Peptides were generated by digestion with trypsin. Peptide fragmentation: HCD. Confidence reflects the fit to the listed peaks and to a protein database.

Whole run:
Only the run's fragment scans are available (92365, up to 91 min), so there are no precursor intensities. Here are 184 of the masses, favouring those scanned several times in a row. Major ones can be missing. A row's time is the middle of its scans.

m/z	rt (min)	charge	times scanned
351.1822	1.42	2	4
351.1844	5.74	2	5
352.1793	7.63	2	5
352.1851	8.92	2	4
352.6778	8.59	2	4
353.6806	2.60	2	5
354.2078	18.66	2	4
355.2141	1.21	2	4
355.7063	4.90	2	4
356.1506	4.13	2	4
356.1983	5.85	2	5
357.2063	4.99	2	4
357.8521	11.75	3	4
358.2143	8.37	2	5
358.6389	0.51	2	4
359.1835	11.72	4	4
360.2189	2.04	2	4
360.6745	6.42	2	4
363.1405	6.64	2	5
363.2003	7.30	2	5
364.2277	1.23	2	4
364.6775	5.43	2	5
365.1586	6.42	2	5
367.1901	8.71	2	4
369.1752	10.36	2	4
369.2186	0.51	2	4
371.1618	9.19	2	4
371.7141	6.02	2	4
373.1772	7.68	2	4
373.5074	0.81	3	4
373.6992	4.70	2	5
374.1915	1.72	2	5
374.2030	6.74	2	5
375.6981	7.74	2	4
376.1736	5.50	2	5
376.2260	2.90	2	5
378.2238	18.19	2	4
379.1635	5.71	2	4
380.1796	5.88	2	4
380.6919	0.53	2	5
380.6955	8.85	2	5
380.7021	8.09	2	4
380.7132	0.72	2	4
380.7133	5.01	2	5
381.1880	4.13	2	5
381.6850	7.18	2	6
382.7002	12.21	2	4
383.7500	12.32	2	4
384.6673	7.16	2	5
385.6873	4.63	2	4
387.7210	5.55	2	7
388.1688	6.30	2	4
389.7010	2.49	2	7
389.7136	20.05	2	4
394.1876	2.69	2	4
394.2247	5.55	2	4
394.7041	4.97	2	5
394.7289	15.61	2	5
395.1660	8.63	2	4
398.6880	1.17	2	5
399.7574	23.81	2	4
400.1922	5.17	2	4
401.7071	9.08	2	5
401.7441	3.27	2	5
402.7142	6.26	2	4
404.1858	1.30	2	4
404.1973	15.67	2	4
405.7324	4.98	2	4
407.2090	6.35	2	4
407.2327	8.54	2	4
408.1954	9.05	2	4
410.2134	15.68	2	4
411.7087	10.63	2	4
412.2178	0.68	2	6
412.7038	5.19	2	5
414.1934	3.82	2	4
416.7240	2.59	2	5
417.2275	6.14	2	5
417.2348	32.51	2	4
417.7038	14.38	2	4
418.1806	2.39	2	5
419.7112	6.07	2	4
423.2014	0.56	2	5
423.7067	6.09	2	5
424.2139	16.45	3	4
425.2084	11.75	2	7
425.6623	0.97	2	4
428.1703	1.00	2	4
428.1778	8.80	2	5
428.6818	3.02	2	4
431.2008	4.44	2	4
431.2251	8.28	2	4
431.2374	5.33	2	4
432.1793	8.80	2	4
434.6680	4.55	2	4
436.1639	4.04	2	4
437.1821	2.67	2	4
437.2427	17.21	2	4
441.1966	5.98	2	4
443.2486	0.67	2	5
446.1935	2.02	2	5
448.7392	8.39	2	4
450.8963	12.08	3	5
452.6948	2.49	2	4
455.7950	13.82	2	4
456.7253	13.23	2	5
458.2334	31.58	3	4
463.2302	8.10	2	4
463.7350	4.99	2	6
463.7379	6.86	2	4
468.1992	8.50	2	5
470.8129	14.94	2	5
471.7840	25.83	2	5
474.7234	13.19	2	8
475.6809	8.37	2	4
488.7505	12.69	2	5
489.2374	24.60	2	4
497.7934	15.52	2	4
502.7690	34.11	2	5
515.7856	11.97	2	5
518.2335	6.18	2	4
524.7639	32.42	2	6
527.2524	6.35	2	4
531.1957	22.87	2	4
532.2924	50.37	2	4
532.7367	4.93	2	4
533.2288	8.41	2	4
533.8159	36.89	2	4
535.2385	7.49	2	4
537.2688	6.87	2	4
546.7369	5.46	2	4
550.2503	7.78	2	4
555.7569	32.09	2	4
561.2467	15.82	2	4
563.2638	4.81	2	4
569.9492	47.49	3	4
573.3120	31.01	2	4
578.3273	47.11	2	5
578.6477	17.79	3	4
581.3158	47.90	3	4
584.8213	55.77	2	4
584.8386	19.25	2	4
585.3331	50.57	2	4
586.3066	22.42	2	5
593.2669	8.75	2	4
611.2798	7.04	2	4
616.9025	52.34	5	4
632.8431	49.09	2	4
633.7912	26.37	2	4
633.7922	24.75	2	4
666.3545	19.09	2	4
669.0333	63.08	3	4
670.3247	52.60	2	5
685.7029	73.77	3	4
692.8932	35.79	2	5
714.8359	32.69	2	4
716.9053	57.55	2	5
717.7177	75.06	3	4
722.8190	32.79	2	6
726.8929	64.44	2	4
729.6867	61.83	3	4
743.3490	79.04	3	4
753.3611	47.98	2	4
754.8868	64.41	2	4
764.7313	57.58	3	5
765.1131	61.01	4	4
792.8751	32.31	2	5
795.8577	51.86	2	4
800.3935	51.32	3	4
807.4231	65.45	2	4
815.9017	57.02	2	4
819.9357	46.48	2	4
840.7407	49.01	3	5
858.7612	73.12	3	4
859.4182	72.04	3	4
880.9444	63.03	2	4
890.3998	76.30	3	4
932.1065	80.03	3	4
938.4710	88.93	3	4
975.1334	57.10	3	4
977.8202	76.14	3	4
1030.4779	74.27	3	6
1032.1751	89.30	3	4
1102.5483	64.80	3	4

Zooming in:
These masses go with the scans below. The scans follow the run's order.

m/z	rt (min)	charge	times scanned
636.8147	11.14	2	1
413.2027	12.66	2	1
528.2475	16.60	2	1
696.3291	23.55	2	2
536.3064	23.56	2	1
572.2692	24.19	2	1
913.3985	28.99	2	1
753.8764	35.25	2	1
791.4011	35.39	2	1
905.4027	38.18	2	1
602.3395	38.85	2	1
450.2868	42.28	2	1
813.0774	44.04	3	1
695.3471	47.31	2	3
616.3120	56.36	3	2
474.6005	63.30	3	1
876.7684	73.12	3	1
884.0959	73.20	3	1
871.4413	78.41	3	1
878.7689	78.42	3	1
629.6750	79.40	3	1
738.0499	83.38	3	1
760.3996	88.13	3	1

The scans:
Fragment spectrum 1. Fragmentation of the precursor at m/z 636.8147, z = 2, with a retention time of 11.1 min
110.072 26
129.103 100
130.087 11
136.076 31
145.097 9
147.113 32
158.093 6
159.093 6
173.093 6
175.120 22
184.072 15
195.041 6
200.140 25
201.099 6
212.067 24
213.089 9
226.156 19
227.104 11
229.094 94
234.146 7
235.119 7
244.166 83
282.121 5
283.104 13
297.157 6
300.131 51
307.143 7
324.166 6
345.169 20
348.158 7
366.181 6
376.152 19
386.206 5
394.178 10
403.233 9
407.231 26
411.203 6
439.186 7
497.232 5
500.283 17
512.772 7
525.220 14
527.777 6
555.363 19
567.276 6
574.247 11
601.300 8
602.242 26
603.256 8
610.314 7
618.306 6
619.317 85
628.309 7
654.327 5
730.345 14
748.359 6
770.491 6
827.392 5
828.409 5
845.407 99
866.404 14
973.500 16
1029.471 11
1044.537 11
Labelled peaks: 147.113: y1+ +K | 244.166: y2+ +P | 407.231: y3+ +Y | 619.317: y5+ +PD | 748.359: y6+ +E | 845.407: y7+ +P | 973.500: y8+ +K | 1044.537: y9+ +A | 229.094: b2+ +NN | 300.131: b3+ +A | 654.327: b6+ +KPE | 866.404: b8+ +PD | 1029.471: b9+ +Y | 129.103: y1-H2O+ | 130.087: y1-NH3+ | 226.156: y2-H2O+ | 601.300: y5-H2O+ | 730.345: y6-H2O+ | 827.392: y7-H2O+ | 212.067: b2-NH3+ | 282.121: b3-H2O+ | 283.104: b3-NH3+ | 411.203: b4-NH3+ | 201.099: a2+ | 628.309: prec-NH3++ | 200.140: internal AK | 213.089: internal PD | 227.104: internal PE | 376.152: internal PDY | 439.186: internal PEPD | 136.076: imm. Y
Top hit: NNAKPEPDYPK, probability 0.99

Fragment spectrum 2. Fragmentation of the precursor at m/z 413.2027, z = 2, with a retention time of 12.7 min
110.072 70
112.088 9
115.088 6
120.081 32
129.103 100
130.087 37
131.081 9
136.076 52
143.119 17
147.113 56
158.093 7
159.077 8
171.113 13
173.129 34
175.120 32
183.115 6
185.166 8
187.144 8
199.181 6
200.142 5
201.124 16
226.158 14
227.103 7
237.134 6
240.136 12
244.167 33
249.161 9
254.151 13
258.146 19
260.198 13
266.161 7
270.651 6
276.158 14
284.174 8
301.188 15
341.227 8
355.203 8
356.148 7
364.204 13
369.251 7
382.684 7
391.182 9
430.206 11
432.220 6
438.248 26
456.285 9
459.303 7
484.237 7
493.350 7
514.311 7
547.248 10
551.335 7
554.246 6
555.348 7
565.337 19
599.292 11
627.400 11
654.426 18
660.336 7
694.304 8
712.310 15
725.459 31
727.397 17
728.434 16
Labelled peaks: 147.113: y1+ +K | 276.158: y2+ +E | 391.182: y3+ +D | 554.246: y4+ +Y | 712.310: y6+ +GT | 171.113: b2+ +LG | 129.103: y1-H2O+ | 130.087: y1-NH3+ | 258.146: y2-H2O+ | 694.304: y6-H2O+ | 254.151: b3-H2O+ | 143.119: a2+ | 244.167: a3+ | 136.076: imm. Y
Top hit: LGTYDEK, probability 0.99

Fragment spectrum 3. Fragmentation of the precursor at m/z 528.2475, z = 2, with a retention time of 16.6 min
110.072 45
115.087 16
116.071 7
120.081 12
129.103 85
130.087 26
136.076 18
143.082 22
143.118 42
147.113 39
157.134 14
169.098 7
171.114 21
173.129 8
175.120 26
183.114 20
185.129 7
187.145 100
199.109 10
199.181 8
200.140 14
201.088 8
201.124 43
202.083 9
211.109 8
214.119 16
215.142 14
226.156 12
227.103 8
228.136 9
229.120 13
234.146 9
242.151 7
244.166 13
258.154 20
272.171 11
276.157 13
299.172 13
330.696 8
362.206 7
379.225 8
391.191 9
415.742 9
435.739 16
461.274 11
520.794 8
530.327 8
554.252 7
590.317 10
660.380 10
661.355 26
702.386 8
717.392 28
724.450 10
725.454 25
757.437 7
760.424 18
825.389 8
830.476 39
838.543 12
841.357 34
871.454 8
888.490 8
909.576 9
Labelled peaks: 147.113: y1+ +K | 276.157: y2+ +E | 391.191: y3+ +D | 554.252: y4+ +Y | 841.357: y7+ +GTE | 215.142: b2+ +TL | 129.103: y1-H2O+ | 130.087: y1-NH3+ | 187.145: a2+ | 244.166: a3+ | 136.076: imm. Y
Top hit: TLGTEYDEK, probability 0.65 / something else, probability 0.35

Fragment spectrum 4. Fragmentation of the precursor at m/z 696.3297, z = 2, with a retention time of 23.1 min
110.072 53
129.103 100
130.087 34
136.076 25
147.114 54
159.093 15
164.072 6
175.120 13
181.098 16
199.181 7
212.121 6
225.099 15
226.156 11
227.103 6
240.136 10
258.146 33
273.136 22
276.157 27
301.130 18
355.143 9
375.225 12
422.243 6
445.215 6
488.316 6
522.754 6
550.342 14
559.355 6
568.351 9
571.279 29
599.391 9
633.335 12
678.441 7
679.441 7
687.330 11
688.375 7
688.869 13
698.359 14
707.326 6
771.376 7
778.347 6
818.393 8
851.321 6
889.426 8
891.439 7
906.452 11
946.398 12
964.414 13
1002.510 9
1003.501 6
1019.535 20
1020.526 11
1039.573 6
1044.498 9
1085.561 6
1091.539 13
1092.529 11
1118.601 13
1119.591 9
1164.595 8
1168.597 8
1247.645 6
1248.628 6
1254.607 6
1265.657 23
Labelled peaks: 147.114: y1+ +K | 1091.539: y9+ | 1254.607: y10+ +Y | 301.130: b2+ +HY | 946.398: b8+ | 129.103: y1-H2O+ | 130.087: y1-NH3+ | 273.136: a2+ | 687.330: prec-H2O++ | 110.072: imm. H | 136.076: imm. Y | 159.093: imm. W
Top hit: HYAQTSEEWLK, probability 0.60 / EGLKLDDSEEEK, probability 0.05 / EGLKLDESEDEK, probability 0.05 / something else, probability 0.30

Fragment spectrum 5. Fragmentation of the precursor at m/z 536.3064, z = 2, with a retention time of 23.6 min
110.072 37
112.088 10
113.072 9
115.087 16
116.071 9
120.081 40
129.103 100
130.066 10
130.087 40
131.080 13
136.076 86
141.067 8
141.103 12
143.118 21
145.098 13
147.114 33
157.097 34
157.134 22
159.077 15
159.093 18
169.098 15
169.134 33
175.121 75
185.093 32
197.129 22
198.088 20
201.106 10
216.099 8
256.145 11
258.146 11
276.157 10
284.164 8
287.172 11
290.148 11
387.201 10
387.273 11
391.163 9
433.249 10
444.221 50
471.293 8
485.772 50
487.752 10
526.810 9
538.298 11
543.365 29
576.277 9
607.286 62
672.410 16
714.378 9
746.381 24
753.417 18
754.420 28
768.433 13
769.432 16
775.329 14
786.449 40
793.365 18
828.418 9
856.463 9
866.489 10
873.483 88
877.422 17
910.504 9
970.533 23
Labelled peaks: 175.121: y1+ +R | 387.273: y3+ +LV | 543.365: y5+ +GV | 672.410: y6+ +E | 786.449: y7+ +N | 873.483: y8+ +S | 970.533: y9+ +P | 485.772: y9++ | 197.129: b2+ +VP | 284.164: b3+ +S | 768.433: y7-H2O+ | 769.432: y7-NH3+ | 856.463: y8-NH3+ | 169.134: a2+ | 112.088: imm. R-NH3
Top hit: VPSNEGVLVR via the M+2 peak, probability 0.99

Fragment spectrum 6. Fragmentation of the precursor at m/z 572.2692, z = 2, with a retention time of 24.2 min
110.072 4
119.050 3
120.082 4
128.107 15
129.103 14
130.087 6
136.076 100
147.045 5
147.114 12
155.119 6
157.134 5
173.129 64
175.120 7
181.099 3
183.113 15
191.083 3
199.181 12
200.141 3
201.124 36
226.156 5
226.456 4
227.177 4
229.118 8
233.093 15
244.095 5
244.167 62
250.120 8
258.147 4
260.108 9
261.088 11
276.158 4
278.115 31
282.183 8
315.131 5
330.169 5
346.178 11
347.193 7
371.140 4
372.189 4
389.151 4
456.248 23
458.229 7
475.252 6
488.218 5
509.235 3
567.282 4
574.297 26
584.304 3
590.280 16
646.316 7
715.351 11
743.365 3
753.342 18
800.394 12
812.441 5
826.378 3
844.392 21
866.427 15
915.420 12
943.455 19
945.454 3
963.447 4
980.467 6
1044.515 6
Labelled peaks: 147.114: y1+ +K | 276.158: y2+ +E | 347.193: y3+ +A | 475.252: y4+ +Q | 590.280: y5+ +D | 753.342: y6+ +Y | 866.427: y7+ +L | 980.467: y8+ +N | 278.115: b2+ +YN | 129.103: y1-H2O+ | 130.087: y1-NH3+ | 258.147: y2-H2O+ | 330.169: y3-NH3+ | 458.229: y4-NH3+ | 963.447: y8-NH3+ | 260.108: b2-H2O+ | 261.088: b2-NH3+ | 250.120: a2+ | 315.131: internal DQA | 136.076: imm. Y
Top hit: YNLYDQAEK, probability 0.99

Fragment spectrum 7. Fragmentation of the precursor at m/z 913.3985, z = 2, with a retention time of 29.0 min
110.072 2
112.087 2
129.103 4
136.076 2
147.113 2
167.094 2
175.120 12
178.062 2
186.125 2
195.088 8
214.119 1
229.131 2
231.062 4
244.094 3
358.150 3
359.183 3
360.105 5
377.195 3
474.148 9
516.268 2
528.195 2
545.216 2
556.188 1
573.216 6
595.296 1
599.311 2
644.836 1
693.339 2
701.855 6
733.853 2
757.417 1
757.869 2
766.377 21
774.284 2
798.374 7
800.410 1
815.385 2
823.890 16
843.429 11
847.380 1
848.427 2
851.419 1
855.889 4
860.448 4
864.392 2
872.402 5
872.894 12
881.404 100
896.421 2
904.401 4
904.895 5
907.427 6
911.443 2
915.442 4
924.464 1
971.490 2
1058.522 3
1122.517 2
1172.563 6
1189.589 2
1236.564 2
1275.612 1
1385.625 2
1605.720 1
Labelled peaks: 175.120: y1+ +R | 377.195: y2+ +W[+15.9949] | 733.853: y11++ | 798.374: y12++ +E | 855.889: y13++ +D | 231.062: b2+ +DD | 360.105: b3+ +E | 474.148: b4+ +N | 573.216: b5+ +V | 359.183: y2-H2O+ | 516.268: y3-NH3+ | 907.427: y6-NH3+ | 1122.517: y8-NH3+ | 1189.589: y9-CH4SO+ | 1236.564: y9-NH3+ | 701.855: y11-CH4SO++ | 766.377: y12-CH4SO++ | 823.890: y13-CH4SO++ | 847.380: y13-NH3++ | 556.188: b5-NH3+ | 881.404: prec-CH4SO++ | 904.401: prec-H2O++ | 904.895: prec-NH3++ | 112.087: imm. R-NH3
Top hit: DDENVNSQPFM[+15.9949]RW[+15.9949]R, probability 0.80 / DDENVNSQP[+15.9949]FMRW[+15.9949]R, probability 0.05

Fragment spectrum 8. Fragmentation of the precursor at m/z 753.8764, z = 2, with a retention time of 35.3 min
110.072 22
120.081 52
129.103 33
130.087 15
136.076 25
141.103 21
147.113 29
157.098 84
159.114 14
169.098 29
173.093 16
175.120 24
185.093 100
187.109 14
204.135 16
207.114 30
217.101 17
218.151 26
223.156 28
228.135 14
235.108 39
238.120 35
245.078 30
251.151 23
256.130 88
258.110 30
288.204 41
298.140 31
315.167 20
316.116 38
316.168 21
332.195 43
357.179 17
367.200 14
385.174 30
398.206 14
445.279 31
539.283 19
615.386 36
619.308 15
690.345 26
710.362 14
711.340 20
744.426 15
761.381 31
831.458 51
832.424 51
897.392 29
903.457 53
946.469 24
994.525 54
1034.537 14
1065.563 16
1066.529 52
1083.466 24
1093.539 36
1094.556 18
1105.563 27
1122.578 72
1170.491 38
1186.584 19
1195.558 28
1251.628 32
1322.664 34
Labelled peaks: 147.113: y1+ +K | 218.151: y2+ +A | 332.195: y3+ +N | 445.279: y4+ +L | 615.386: y6+ +GL | 744.426: y7+ +E | 831.458: y8+ +S | 994.525: y9+ +Y | 1065.563: y10+ +A | 1122.578: y11+ +G | 1251.628: y12+ +E | 1322.664: y13+ +A | 710.362: y14++ +P | 185.093: b2+ +SP | 256.130: b3+ +A | 385.174: b4+ +E | 129.103: y1-H2O+ | 130.087: y1-NH3+ | 315.167: y3-NH3+ | 1105.563: y11-NH3+ | 238.120: b3-H2O+ | 157.098: a2+ | 228.135: a3+ | 357.179: a4+ | 141.103: internal PA-CO | 169.098: internal PA | 258.110: internal AEG | 298.140: internal PAE | 136.076: imm. Y
Top hit: SPAEGAYSEGLLNAK, probability 0.99
Probable co-eluting peptide: FSVSGEGEGDATYGK, 2+, precursor 752.33. Ions: 204.135: y2+ | 235.108: b2+ | 367.200: y3+ | 539.283: y5+ | 1083.466: y11+ | 1170.491: y12+

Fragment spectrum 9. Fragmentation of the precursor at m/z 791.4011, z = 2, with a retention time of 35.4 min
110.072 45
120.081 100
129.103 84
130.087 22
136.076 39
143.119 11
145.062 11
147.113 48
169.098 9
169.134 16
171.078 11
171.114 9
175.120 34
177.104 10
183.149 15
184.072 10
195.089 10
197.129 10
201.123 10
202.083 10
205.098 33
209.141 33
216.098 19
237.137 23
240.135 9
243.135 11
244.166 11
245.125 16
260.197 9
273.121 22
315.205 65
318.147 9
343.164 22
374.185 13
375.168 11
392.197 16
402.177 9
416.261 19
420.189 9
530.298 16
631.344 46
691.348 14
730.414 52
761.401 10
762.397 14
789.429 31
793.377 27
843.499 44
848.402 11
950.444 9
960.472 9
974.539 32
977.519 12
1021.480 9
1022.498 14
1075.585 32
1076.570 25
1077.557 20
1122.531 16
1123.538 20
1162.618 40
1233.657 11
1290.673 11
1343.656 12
Labelled peaks: 147.113: y1+ +K | 315.205: y3+ +PA | 530.298: y5+ +NT | 631.344: y6+ +T | 730.414: y7+ +V | 843.499: y8+ +I | 974.539: y9+ +M | 1075.585: y10+ +T | 1162.618: y11+ +S | 1233.657: y12+ +A | 1290.673: y13+ +G | 205.098: b2+ +FG | 420.189: b5+ +SGA | 129.103: y1-H2O+ | 130.087: y1-NH3+ | 201.123: y2-NH3+ | 402.177: b5-H2O+ | 177.104: a2+ | 392.197: a5+ | 145.062: internal GS | 169.098: internal PA | 184.072: internal GSG-H2O | 202.083: internal GSG | 216.098: internal TN | 273.121: internal GSGA | 120.081: imm. F
Top hit: FGSGASTMIVTNTPAK, probability 0.99

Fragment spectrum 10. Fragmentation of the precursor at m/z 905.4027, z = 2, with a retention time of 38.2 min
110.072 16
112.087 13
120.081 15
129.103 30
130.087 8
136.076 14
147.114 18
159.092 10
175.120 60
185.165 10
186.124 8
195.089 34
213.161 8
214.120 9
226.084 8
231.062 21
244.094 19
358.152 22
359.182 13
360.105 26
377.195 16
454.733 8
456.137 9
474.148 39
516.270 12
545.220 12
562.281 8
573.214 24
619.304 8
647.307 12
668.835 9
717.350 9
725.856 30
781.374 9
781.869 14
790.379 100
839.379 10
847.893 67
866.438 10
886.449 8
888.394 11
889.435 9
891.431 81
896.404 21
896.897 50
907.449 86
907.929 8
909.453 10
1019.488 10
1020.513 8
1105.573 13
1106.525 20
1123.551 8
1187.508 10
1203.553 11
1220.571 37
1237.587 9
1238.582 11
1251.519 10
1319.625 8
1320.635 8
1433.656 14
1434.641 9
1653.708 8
Labelled peaks: 175.120: y1+ +R | 377.195: y2+ +W[+15.9949] | 1123.551: y8+ | 562.281: y8++ | 1237.587: y9+ +N | 619.304: y9++ | 668.835: y10++ +V | 725.856: y11++ +N | 790.379: y12++ +E | 847.893: y13++ +D | 231.062: b2+ +DD | 360.105: b3+ +E | 474.148: b4+ +N | 573.214: b5+ +V | 359.182: y2-H2O+ | 516.270: y3-NH3+ | 647.307: y4-NH3+ | 891.431: y6-NH3+ | 1019.488: y7-NH3+ | 1106.525: y8-NH3+ | 1220.571: y9-NH3+ | 1319.625: y10-NH3+ | 717.350: y11-NH3++ | 781.374: y12-H2O++ | 781.869: y12-NH3++ | 839.379: y13-NH3++ | 456.137: b4-H2O+ | 545.220: a5+ | 896.404: prec-H2O++ | 896.897: prec-NH3++ | 186.124: internal NV-CO | 214.120: internal NV | 226.084: internal EN-H2O | 244.094: internal EN | 112.087: imm. R-NH3 | 120.081: imm. F | 159.092: imm. W | 1238.582: y9+ 13C | 1320.635: y10-NH3+ 13C
Top hit: DDENVNSQPFMRW[+15.9949]R, probability 0.55 / DDENVNSQPFM[+15.9949]RWR, probability 0.40

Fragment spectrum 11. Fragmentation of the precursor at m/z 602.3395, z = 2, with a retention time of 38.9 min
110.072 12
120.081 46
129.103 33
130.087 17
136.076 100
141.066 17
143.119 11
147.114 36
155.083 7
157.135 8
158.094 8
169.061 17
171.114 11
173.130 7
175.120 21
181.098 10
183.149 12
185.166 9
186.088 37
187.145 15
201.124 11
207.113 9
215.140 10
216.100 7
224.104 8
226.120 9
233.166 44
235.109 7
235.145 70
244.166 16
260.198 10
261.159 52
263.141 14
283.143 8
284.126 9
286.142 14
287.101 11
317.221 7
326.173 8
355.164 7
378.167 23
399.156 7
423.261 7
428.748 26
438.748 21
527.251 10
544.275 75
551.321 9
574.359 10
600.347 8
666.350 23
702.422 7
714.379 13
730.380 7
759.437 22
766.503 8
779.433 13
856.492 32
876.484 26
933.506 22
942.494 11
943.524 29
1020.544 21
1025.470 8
Labelled peaks: 147.114: y1+ +K | 260.198: y2+ +L | 317.221: y3+ +G | 574.359: y6+ +SGI | 702.422: y7+ +Q | 759.437: y8+ +G | 856.492: y9+ +P | 428.748: y9++ | 943.524: y10+ +S | 261.159: b2+ +IF | 129.103: y1-H2O+ | 130.087: y1-NH3+ | 233.166: a2+ | 283.143: internal PGQ | 120.081: imm. F
Top hit: IFSPGQSGIGLK, probability 0.99

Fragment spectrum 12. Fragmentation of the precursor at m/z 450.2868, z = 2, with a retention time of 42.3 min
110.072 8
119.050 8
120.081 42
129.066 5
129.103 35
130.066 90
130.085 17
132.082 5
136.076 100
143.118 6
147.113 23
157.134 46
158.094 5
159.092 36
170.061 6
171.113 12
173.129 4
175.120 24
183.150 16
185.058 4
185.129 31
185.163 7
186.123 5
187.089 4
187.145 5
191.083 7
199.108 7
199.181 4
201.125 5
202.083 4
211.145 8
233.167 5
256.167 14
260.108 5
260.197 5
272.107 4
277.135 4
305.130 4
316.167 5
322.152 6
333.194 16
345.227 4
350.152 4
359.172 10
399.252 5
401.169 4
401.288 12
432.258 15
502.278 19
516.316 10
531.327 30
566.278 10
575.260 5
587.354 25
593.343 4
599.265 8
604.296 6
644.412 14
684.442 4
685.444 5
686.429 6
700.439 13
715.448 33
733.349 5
Labelled peaks: 175.120: y1+ +R | 345.227: y3+ +LG | 432.258: y4+ +S | 531.327: y5+ +V | 644.412: y6+ +I | 715.448: y7+ +A | 185.129: b2+ +AL | 256.167: b3+ +A | 158.094: y1-NH3+ | 157.134: a2+
Top hit: ALAIVSLGR, probability 0.95

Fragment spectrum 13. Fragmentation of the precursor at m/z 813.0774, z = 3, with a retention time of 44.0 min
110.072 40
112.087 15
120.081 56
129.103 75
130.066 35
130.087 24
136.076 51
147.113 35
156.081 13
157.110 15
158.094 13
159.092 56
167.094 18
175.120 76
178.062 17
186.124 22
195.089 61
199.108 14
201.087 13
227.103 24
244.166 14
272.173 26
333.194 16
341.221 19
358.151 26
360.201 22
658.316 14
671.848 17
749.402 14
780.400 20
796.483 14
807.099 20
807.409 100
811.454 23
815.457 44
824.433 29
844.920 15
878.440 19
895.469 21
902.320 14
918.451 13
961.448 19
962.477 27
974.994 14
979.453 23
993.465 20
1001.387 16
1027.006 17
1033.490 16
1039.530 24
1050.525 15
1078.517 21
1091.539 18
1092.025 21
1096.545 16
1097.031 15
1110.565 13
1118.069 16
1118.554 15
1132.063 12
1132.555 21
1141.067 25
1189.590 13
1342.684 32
Labelled peaks: 175.120: y1+ +R | 360.201: y3+ +NA | 749.402: y6+ +FLE | 878.440: y7+ +E | 993.465: y8+ +D | 962.477: y17++ | 1027.006: y18++ +E | 1091.539: y19++ +E | 1141.067: y20++ +V | 658.316: b6+ | 979.453: b9+ +FSS | 1078.517: b10+ +V | 780.400: b14++ | 844.920: b15++ +E | 918.451: b16++ +F | 974.994: b17++ +L | 1039.530: b18++ +E | 1096.545: b19++ +N | 1132.063: b20++ +A | 157.110: y1-H2O+ | 158.094: y1-NH3+ | 1132.555: y9-NH3+ | 1342.684: y11-NH3+ | 671.848: y11-NH3++ | 961.448: b9-H2O+ | 1050.525: a10+ | 807.409: prec-NH3+++ | 112.087: imm. R-NH3 | 120.081: imm. F
Top hit: RVEEGSFSSVPLRDEFLENAR, probability 0.99

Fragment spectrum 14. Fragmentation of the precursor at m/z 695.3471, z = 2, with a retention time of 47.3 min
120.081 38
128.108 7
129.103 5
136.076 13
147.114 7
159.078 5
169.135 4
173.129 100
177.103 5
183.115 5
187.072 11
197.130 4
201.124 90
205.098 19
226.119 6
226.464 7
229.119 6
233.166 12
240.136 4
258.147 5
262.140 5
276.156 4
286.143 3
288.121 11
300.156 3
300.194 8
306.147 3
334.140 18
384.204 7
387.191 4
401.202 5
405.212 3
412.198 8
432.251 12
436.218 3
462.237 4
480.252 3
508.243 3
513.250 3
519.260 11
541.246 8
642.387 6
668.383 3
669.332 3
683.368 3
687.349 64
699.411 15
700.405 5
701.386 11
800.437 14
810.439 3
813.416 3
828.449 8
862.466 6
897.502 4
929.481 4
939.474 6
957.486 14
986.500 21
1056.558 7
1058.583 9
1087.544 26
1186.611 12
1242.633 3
Labelled peaks: 147.114: y1+ +K | 262.140: y2+ +D | 432.251: y4+ +GL | 642.387: y6+ +PL | 699.411: y7+ +G | 828.449: y8+ +E | 957.486: y9+ +E | 1056.558: y10+ +V | 1242.633: y12+ +GE | 205.098: b2+ +FG | 334.140: b3+ +E | 129.103: y1-H2O+ | 810.439: y8-H2O+ | 939.474: y9-H2O+ | 177.103: a2+ | 306.147: a3+ | 286.143: internal GEV | 120.081: imm. F
Top hit: FGEVEEGPLGLDK, probability 0.99

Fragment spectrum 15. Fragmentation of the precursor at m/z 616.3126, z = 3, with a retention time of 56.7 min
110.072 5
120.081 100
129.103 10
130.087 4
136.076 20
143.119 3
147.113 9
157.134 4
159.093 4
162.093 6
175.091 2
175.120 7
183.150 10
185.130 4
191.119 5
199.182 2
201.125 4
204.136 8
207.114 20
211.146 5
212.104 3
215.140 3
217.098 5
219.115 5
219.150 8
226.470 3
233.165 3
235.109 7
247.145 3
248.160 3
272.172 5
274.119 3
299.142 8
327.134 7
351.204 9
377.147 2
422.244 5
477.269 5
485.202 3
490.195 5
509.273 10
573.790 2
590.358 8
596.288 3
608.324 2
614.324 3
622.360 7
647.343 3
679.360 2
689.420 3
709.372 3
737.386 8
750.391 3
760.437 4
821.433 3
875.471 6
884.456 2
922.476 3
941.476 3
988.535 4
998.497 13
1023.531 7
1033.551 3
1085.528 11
Labelled peaks: 147.113: y1+ +K | 248.160: y2+ +T | 477.269: y5+ +SAA | 590.358: y6+ +I | 689.420: y7+ +V | 875.471: y9+ +DA | 1033.551: y11+ +AS | 679.360: y14++ +LPN | 327.134: b2+ +YY | 490.195: b3+ +Y | 129.103: y1-H2O+ | 130.087: y1-NH3+ | 614.324: y13-NH3++ | 299.142: a2+ | 136.076: imm. Y
Top hit: YYYLPNASDAVISAATK, probability 0.99
Probable co-eluting peptide: FSGGFDISAFGK, 2+, precursor 616.80. Ions: 204.136: y2+ | 235.109: b2+ | 351.204: y3+ | 509.273: y5+ | 622.360: y6+ | 737.386: y7+ | 884.456: y8+ | 941.476: y9+ | 998.497: y10+ | 1085.528: y11+

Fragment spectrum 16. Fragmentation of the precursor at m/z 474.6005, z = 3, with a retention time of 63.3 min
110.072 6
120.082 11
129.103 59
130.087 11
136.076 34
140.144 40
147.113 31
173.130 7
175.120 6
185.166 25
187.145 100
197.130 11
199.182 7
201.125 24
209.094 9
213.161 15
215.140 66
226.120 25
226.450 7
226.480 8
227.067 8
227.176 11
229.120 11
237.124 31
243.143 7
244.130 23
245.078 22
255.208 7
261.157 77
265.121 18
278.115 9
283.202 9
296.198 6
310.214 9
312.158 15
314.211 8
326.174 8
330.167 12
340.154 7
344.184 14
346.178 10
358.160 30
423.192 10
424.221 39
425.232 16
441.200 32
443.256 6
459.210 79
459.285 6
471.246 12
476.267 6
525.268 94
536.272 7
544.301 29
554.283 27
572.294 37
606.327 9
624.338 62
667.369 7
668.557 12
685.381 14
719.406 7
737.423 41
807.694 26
Labelled peaks: 147.113: y1+ +K | 261.157: y2+ +N | 424.221: y3+ +Y | 525.268: y4+ +T | 624.338: y5+ +V | 737.423: y6+ +L | 215.140: b2+ +TL | 344.184: b3+ +E | 459.210: b4+ +D | 572.294: b5+ +I | 685.381: b6+ +I | 129.103: y1-H2O+ | 130.087: y1-NH3+ | 244.130: y2-NH3+ | 606.327: y5-H2O+ | 719.406: y6-H2O+ | 197.130: b2-H2O+ | 326.174: b3-H2O+ | 441.200: b4-H2O+ | 554.283: b5-H2O+ | 667.369: b6-H2O+ | 187.145: a2+ | 544.301: a5+ | 173.130: internal VT-CO | 185.166: internal LV-CO | 199.182: internal II-CO | 201.125: internal VT | 213.161: internal LV | 227.067: internal ED-H2O | 227.176: internal II | 229.120: internal DI | 237.124: internal TY-CO | 245.078: internal ED | 265.121: internal TY | 278.115: internal YN | 296.198: internal LVT-H2O | 314.211: internal LVT | 340.154: internal LED-H2O | 358.160: internal LED | 471.246: internal LEDI | 136.076: imm. Y
Top hit: TLEDIILVTYNK, probability 0.99

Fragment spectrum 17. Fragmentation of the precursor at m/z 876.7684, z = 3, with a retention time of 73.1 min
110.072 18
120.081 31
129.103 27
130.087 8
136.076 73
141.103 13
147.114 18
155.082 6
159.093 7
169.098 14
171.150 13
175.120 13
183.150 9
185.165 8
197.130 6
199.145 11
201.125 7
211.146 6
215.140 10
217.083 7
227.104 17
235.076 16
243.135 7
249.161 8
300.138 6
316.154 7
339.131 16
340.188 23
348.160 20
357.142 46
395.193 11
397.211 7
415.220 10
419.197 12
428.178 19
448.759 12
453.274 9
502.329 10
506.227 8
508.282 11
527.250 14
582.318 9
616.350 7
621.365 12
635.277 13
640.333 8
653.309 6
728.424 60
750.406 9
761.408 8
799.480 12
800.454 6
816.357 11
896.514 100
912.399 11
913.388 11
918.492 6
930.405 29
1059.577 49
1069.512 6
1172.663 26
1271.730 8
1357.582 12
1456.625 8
Labelled peaks: 147.114: y1+ +K | 502.329: y4+ +LLE | 728.424: y6+ +PE | 896.514: y8+ +PA | 448.759: y8++ | 1059.577: y9+ +Y | 1172.663: y10+ +I | 1271.730: y11+ +V | 235.076: b2+ +M[+15.9949]S | 348.160: b3+ +I | 419.197: b4+ +A | 506.227: b5+ +S | 816.357: b7+ +FY | 930.405: b8+ +N | 1357.582: b13+ | 129.103: y1-H2O+ | 130.087: y1-NH3+ | 912.399: b8-H2O+ | 913.388: b8-NH3+ | 141.103: internal PA-CO | 155.082: internal PG | 169.098: internal PA | 201.125: internal SI | 215.140: internal EL-CO | 227.104: internal PE | 243.135: internal EL | 340.188: internal PEL | 357.142: internal PGSD | 395.193: internal PAPE | 428.178: internal PGSDA | 453.274: internal PELL | 508.282: internal PAPEL | 527.250: internal PGSDAV | 582.318: internal PELLE | 621.365: internal PAPELL | 120.081: imm. F | 136.076: imm. Y
Top hit: M[+15.9949]SIASFYNPGSDAVIYPAPELLEK, probability 0.50 / M[+15.9949]SLASFYNPGSDAVIYPAPELLEK, probability 0.50

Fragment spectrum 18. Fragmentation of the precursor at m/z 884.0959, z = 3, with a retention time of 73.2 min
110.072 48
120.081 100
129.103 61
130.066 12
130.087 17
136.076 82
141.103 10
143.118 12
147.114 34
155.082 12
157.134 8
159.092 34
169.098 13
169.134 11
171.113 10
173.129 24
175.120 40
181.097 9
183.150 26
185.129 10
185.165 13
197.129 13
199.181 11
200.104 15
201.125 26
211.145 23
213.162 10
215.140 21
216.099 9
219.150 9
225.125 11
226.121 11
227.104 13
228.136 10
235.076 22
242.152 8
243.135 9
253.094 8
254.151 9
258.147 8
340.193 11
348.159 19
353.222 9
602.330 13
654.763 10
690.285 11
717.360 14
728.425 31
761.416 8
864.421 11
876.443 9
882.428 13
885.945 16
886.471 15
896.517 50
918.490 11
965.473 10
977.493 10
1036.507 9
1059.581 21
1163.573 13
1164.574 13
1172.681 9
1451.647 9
Labelled peaks: 147.114: y1+ +K | 728.425: y6+ | 896.517: y8+ +PA | 1059.581: y9+ +Y | 235.076: b2+ +M[+15.9949]S | 348.159: b3+ +I | 129.103: y1-H2O+ | 130.087: y1-NH3+ | 258.147: y2-H2O+ | 120.081: imm. F | 136.076: imm. Y
Top hit: M[+15.9949]SIASFYNPGSDAVIYPAPELLEK with a sodium ion in place of a proton (+21.982 Da); the site is not settled, probability 0.20 / M[+15.9949]SLASFYNPGSDAVIYPAPELLEK, carrying a sodium ion in place of a proton (+21.982 Da) at an undetermined site, probability 0.20 / something else, probability 0.60

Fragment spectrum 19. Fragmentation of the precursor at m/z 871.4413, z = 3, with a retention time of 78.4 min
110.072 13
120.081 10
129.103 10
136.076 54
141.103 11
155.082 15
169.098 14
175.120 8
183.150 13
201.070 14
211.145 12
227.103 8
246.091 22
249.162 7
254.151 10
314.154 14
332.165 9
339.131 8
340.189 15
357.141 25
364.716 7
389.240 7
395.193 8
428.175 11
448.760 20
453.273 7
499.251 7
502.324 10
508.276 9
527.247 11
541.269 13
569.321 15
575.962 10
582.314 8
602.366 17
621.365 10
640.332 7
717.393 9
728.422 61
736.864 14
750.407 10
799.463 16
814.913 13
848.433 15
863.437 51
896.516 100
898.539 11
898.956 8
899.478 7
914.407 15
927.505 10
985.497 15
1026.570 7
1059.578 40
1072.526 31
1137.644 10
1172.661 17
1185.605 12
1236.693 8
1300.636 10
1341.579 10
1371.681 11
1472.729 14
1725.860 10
Labelled peaks: 389.240: y3+ +LEK | 502.324: y4+ +L | 728.422: y6+ +PE | 364.716: y6++ | 799.463: y7+ +A | 896.516: y8+ +P | 448.760: y8++ | 1059.578: y9+ +Y | 1172.661: y10+ +I | 332.165: b3+ +MSI | 914.407: b8+ | 1341.579: b13+ | 129.103: y1-H2O+ | 201.070: b2-H2O+ | 314.154: b3-H2O+ | 141.103: internal PA-CO | 155.082: internal PG | 169.098: internal PA | 227.103: internal PE | 340.189: internal PEL | 357.141: internal PGSD | 395.193: internal PAPE | 453.273: internal PELL | 508.276: internal PAPEL | 527.247: internal PGSDAV | 582.314: internal PELLE | 621.365: internal PAPELL | 120.081: imm. F | 136.076: imm. Y
Top hit: MSIASFYNPGSDAVIYPAPELLEK, probability 0.45 / MSLASFYNPGSDAVIYPAPELLEK, probability 0.45

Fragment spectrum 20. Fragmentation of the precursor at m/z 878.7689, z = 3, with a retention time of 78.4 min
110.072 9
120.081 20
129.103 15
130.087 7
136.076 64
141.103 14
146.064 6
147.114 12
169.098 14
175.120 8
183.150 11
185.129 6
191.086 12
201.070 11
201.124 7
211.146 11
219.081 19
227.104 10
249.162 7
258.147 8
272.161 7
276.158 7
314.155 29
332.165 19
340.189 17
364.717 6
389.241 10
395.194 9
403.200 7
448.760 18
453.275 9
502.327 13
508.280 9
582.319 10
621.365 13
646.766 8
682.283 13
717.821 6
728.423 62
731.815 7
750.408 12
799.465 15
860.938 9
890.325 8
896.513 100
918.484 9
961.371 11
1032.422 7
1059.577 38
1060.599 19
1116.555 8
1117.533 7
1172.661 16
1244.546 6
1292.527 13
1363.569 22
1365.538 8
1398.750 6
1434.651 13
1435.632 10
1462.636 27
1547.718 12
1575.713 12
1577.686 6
Labelled peaks: 147.114: y1+ +K | 276.158: y2+ +E | 389.241: y3+ +L | 502.327: y4+ +L | 728.423: y6+ +PE | 364.717: y6++ | 799.465: y7+ +A | 896.513: y8+ +P | 448.760: y8++ | 1059.577: y9+ +Y | 1172.661: y10+ +I | 860.938: y16++ | 1116.555: y20++ | 219.081: b2+ +MS | 332.165: b3+ +I | 403.200: b4+ +A | 1292.527: b12+ | 1363.569: b13+ +A | 1462.636: b14+ +V | 1575.713: b15+ +I | 129.103: y1-H2O+ | 130.087: y1-NH3+ | 258.147: y2-H2O+ | 201.070: b2-H2O+ | 314.155: b3-H2O+ | 191.086: a2+ | 1547.718: a15+ | 141.103: internal PA-CO | 169.098: internal PA | 185.129: internal IA | 201.124: internal SI | 227.104: internal PE | 272.161: internal SIA | 340.189: internal PEL | 395.194: internal PAPE | 453.275: internal PELL | 508.280: internal PAPEL | 582.319: internal PELLE | 621.365: internal PAPELL | 120.081: imm. F | 136.076: imm. Y
Top hit: MSIASFYNPGSDAVIYPAPELLEK plus a sodium ion in place of a proton (+21.982 Da), site not determined, probability 0.45 / MSLASFYNPGSDAVIYPAPELLEK, carrying a sodium ion in place of a proton (+21.982 Da) at an undetermined site, probability 0.45

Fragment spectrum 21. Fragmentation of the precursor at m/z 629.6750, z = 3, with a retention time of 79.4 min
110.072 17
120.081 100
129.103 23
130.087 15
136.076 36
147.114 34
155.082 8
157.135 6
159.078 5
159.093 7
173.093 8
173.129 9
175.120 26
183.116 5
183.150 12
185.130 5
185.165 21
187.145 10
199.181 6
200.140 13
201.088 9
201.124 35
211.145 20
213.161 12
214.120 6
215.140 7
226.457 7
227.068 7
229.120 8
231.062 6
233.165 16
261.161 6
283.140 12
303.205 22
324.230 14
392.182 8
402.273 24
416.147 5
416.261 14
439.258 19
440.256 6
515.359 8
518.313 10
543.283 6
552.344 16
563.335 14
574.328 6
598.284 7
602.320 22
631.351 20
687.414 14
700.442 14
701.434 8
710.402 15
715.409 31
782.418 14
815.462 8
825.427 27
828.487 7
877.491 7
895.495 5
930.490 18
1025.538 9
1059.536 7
Labelled peaks: 147.114: y1+ +K | 303.205: y3+ +GV | 402.273: y4+ +V | 515.359: y5+ +I | 700.442: y7+ +AN | 815.462: y8+ +D | 930.490: y9+ +D | 1059.536: y10+ +E | 211.145: b2+ +IP | 324.230: b3+ +L | 552.344: b5+ +ID | 715.409: b6+ +Y | 828.487: b7+ +L | 129.103: y1-H2O+ | 130.087: y1-NH3+ | 183.150: a2+ | 687.414: a6+ | 392.182: internal IDY | 439.258: internal PLID | 602.320: internal PLIDY | 136.076: imm. Y
Top hit: IPLIDYLEDDANIVGVK, probability 0.99

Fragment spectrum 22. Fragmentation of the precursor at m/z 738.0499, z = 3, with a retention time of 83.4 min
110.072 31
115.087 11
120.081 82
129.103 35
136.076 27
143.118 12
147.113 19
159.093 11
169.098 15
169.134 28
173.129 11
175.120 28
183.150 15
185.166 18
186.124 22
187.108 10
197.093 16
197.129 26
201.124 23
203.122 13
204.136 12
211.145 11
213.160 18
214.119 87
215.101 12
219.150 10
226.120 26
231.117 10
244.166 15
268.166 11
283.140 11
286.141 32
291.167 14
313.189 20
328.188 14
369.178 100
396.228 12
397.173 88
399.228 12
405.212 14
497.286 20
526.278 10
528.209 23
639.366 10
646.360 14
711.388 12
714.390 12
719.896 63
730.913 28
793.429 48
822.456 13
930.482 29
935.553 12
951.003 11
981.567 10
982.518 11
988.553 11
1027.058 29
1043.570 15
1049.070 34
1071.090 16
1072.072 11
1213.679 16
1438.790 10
Labelled peaks: 147.113: y1+ +K | 204.136: y2+ +G | 291.167: y3+ +S | 405.212: y4+ +N | 646.360: y6+ +QI | 793.429: y7+ +F | 930.482: y8+ +H | 1043.570: y9+ +L | 1213.679: y11+ +GL | 1438.790: y13+ +PQ | 719.896: y13++ | 397.173: b4+ | 528.209: b5+ +M | 129.103: y1-H2O+ | 186.124: y2-H2O+ | 187.108: y2-NH3+ | 711.388: y13-NH3++ | 369.178: a4+ | 283.140: internal PQG | 286.141: internal GDI | 396.228: internal PQGL | 526.278: internal LHFQ | 110.072: imm. H | 120.081: imm. F
Top hit: [-17.0265]-QGDIMVFPQGLLHFQINSGK, probability 0.90

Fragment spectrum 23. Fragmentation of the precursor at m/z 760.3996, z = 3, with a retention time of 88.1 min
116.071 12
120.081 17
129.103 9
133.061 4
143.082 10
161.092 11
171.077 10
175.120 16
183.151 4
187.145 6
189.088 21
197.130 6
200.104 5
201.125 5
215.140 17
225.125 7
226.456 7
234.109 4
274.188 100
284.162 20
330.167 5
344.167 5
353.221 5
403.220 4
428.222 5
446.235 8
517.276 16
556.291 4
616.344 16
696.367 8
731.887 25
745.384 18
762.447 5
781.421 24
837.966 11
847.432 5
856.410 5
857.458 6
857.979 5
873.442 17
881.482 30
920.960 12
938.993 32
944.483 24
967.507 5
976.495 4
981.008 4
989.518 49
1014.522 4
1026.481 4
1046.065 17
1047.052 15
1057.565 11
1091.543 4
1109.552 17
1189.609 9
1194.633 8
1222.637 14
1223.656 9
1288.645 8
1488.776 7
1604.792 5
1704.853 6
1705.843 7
Labelled peaks: nothing assigned
Top hit: none found

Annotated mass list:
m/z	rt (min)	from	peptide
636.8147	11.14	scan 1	NNAKPEPDYPK
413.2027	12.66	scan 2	LGTYDEK
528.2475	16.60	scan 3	TLGTEYDEK (uncertain)
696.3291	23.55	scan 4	HYAQTSEEWLK (uncertain)
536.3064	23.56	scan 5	VPSNEGVLVR via the M+2 peak
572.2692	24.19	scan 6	YNLYDQAEK
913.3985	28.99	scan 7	DDENVNSQPFM[+15.9949]RW[+15.9949]R (site uncertain)
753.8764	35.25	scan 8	SPAEGAYSEGLLNAK
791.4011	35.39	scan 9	FGSGASTMIVTNTPAK
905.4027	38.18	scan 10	DDENVNSQPFMRW[+15.9949]R (site uncertain)
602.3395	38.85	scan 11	IFSPGQSGIGLK
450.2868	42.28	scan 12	ALAIVSLGR
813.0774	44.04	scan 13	RVEEGSFSSVPLRDEFLENAR
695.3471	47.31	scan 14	FGEVEEGPLGLDK
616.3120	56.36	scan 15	YYYLPNASDAVISAATK
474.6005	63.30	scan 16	TLEDIILVTYNK
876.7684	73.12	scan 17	M[+15.9949]SIASFYNPGSDAVIYPAPELLEK (I or L uncertain)
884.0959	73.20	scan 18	M[+15.9949]SIASFYNPGSDAVIYPAPELLEK with a sodium ion in place of a proton (+21.982 Da); the site is not settled (only a guess)
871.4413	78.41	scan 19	MSIASFYNPGSDAVIYPAPELLEK (I or L uncertain)
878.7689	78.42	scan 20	MSIASFYNPGSDAVIYPAPELLEK and a sodium ion in place of a proton (+21.982 Da), position not fixed by the fragments (I or L uncertain)
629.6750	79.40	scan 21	IPLIDYLEDDANIVGVK
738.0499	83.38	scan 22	[-17.0265]-QGDIMVFPQGLLHFQINSGK
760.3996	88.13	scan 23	unknown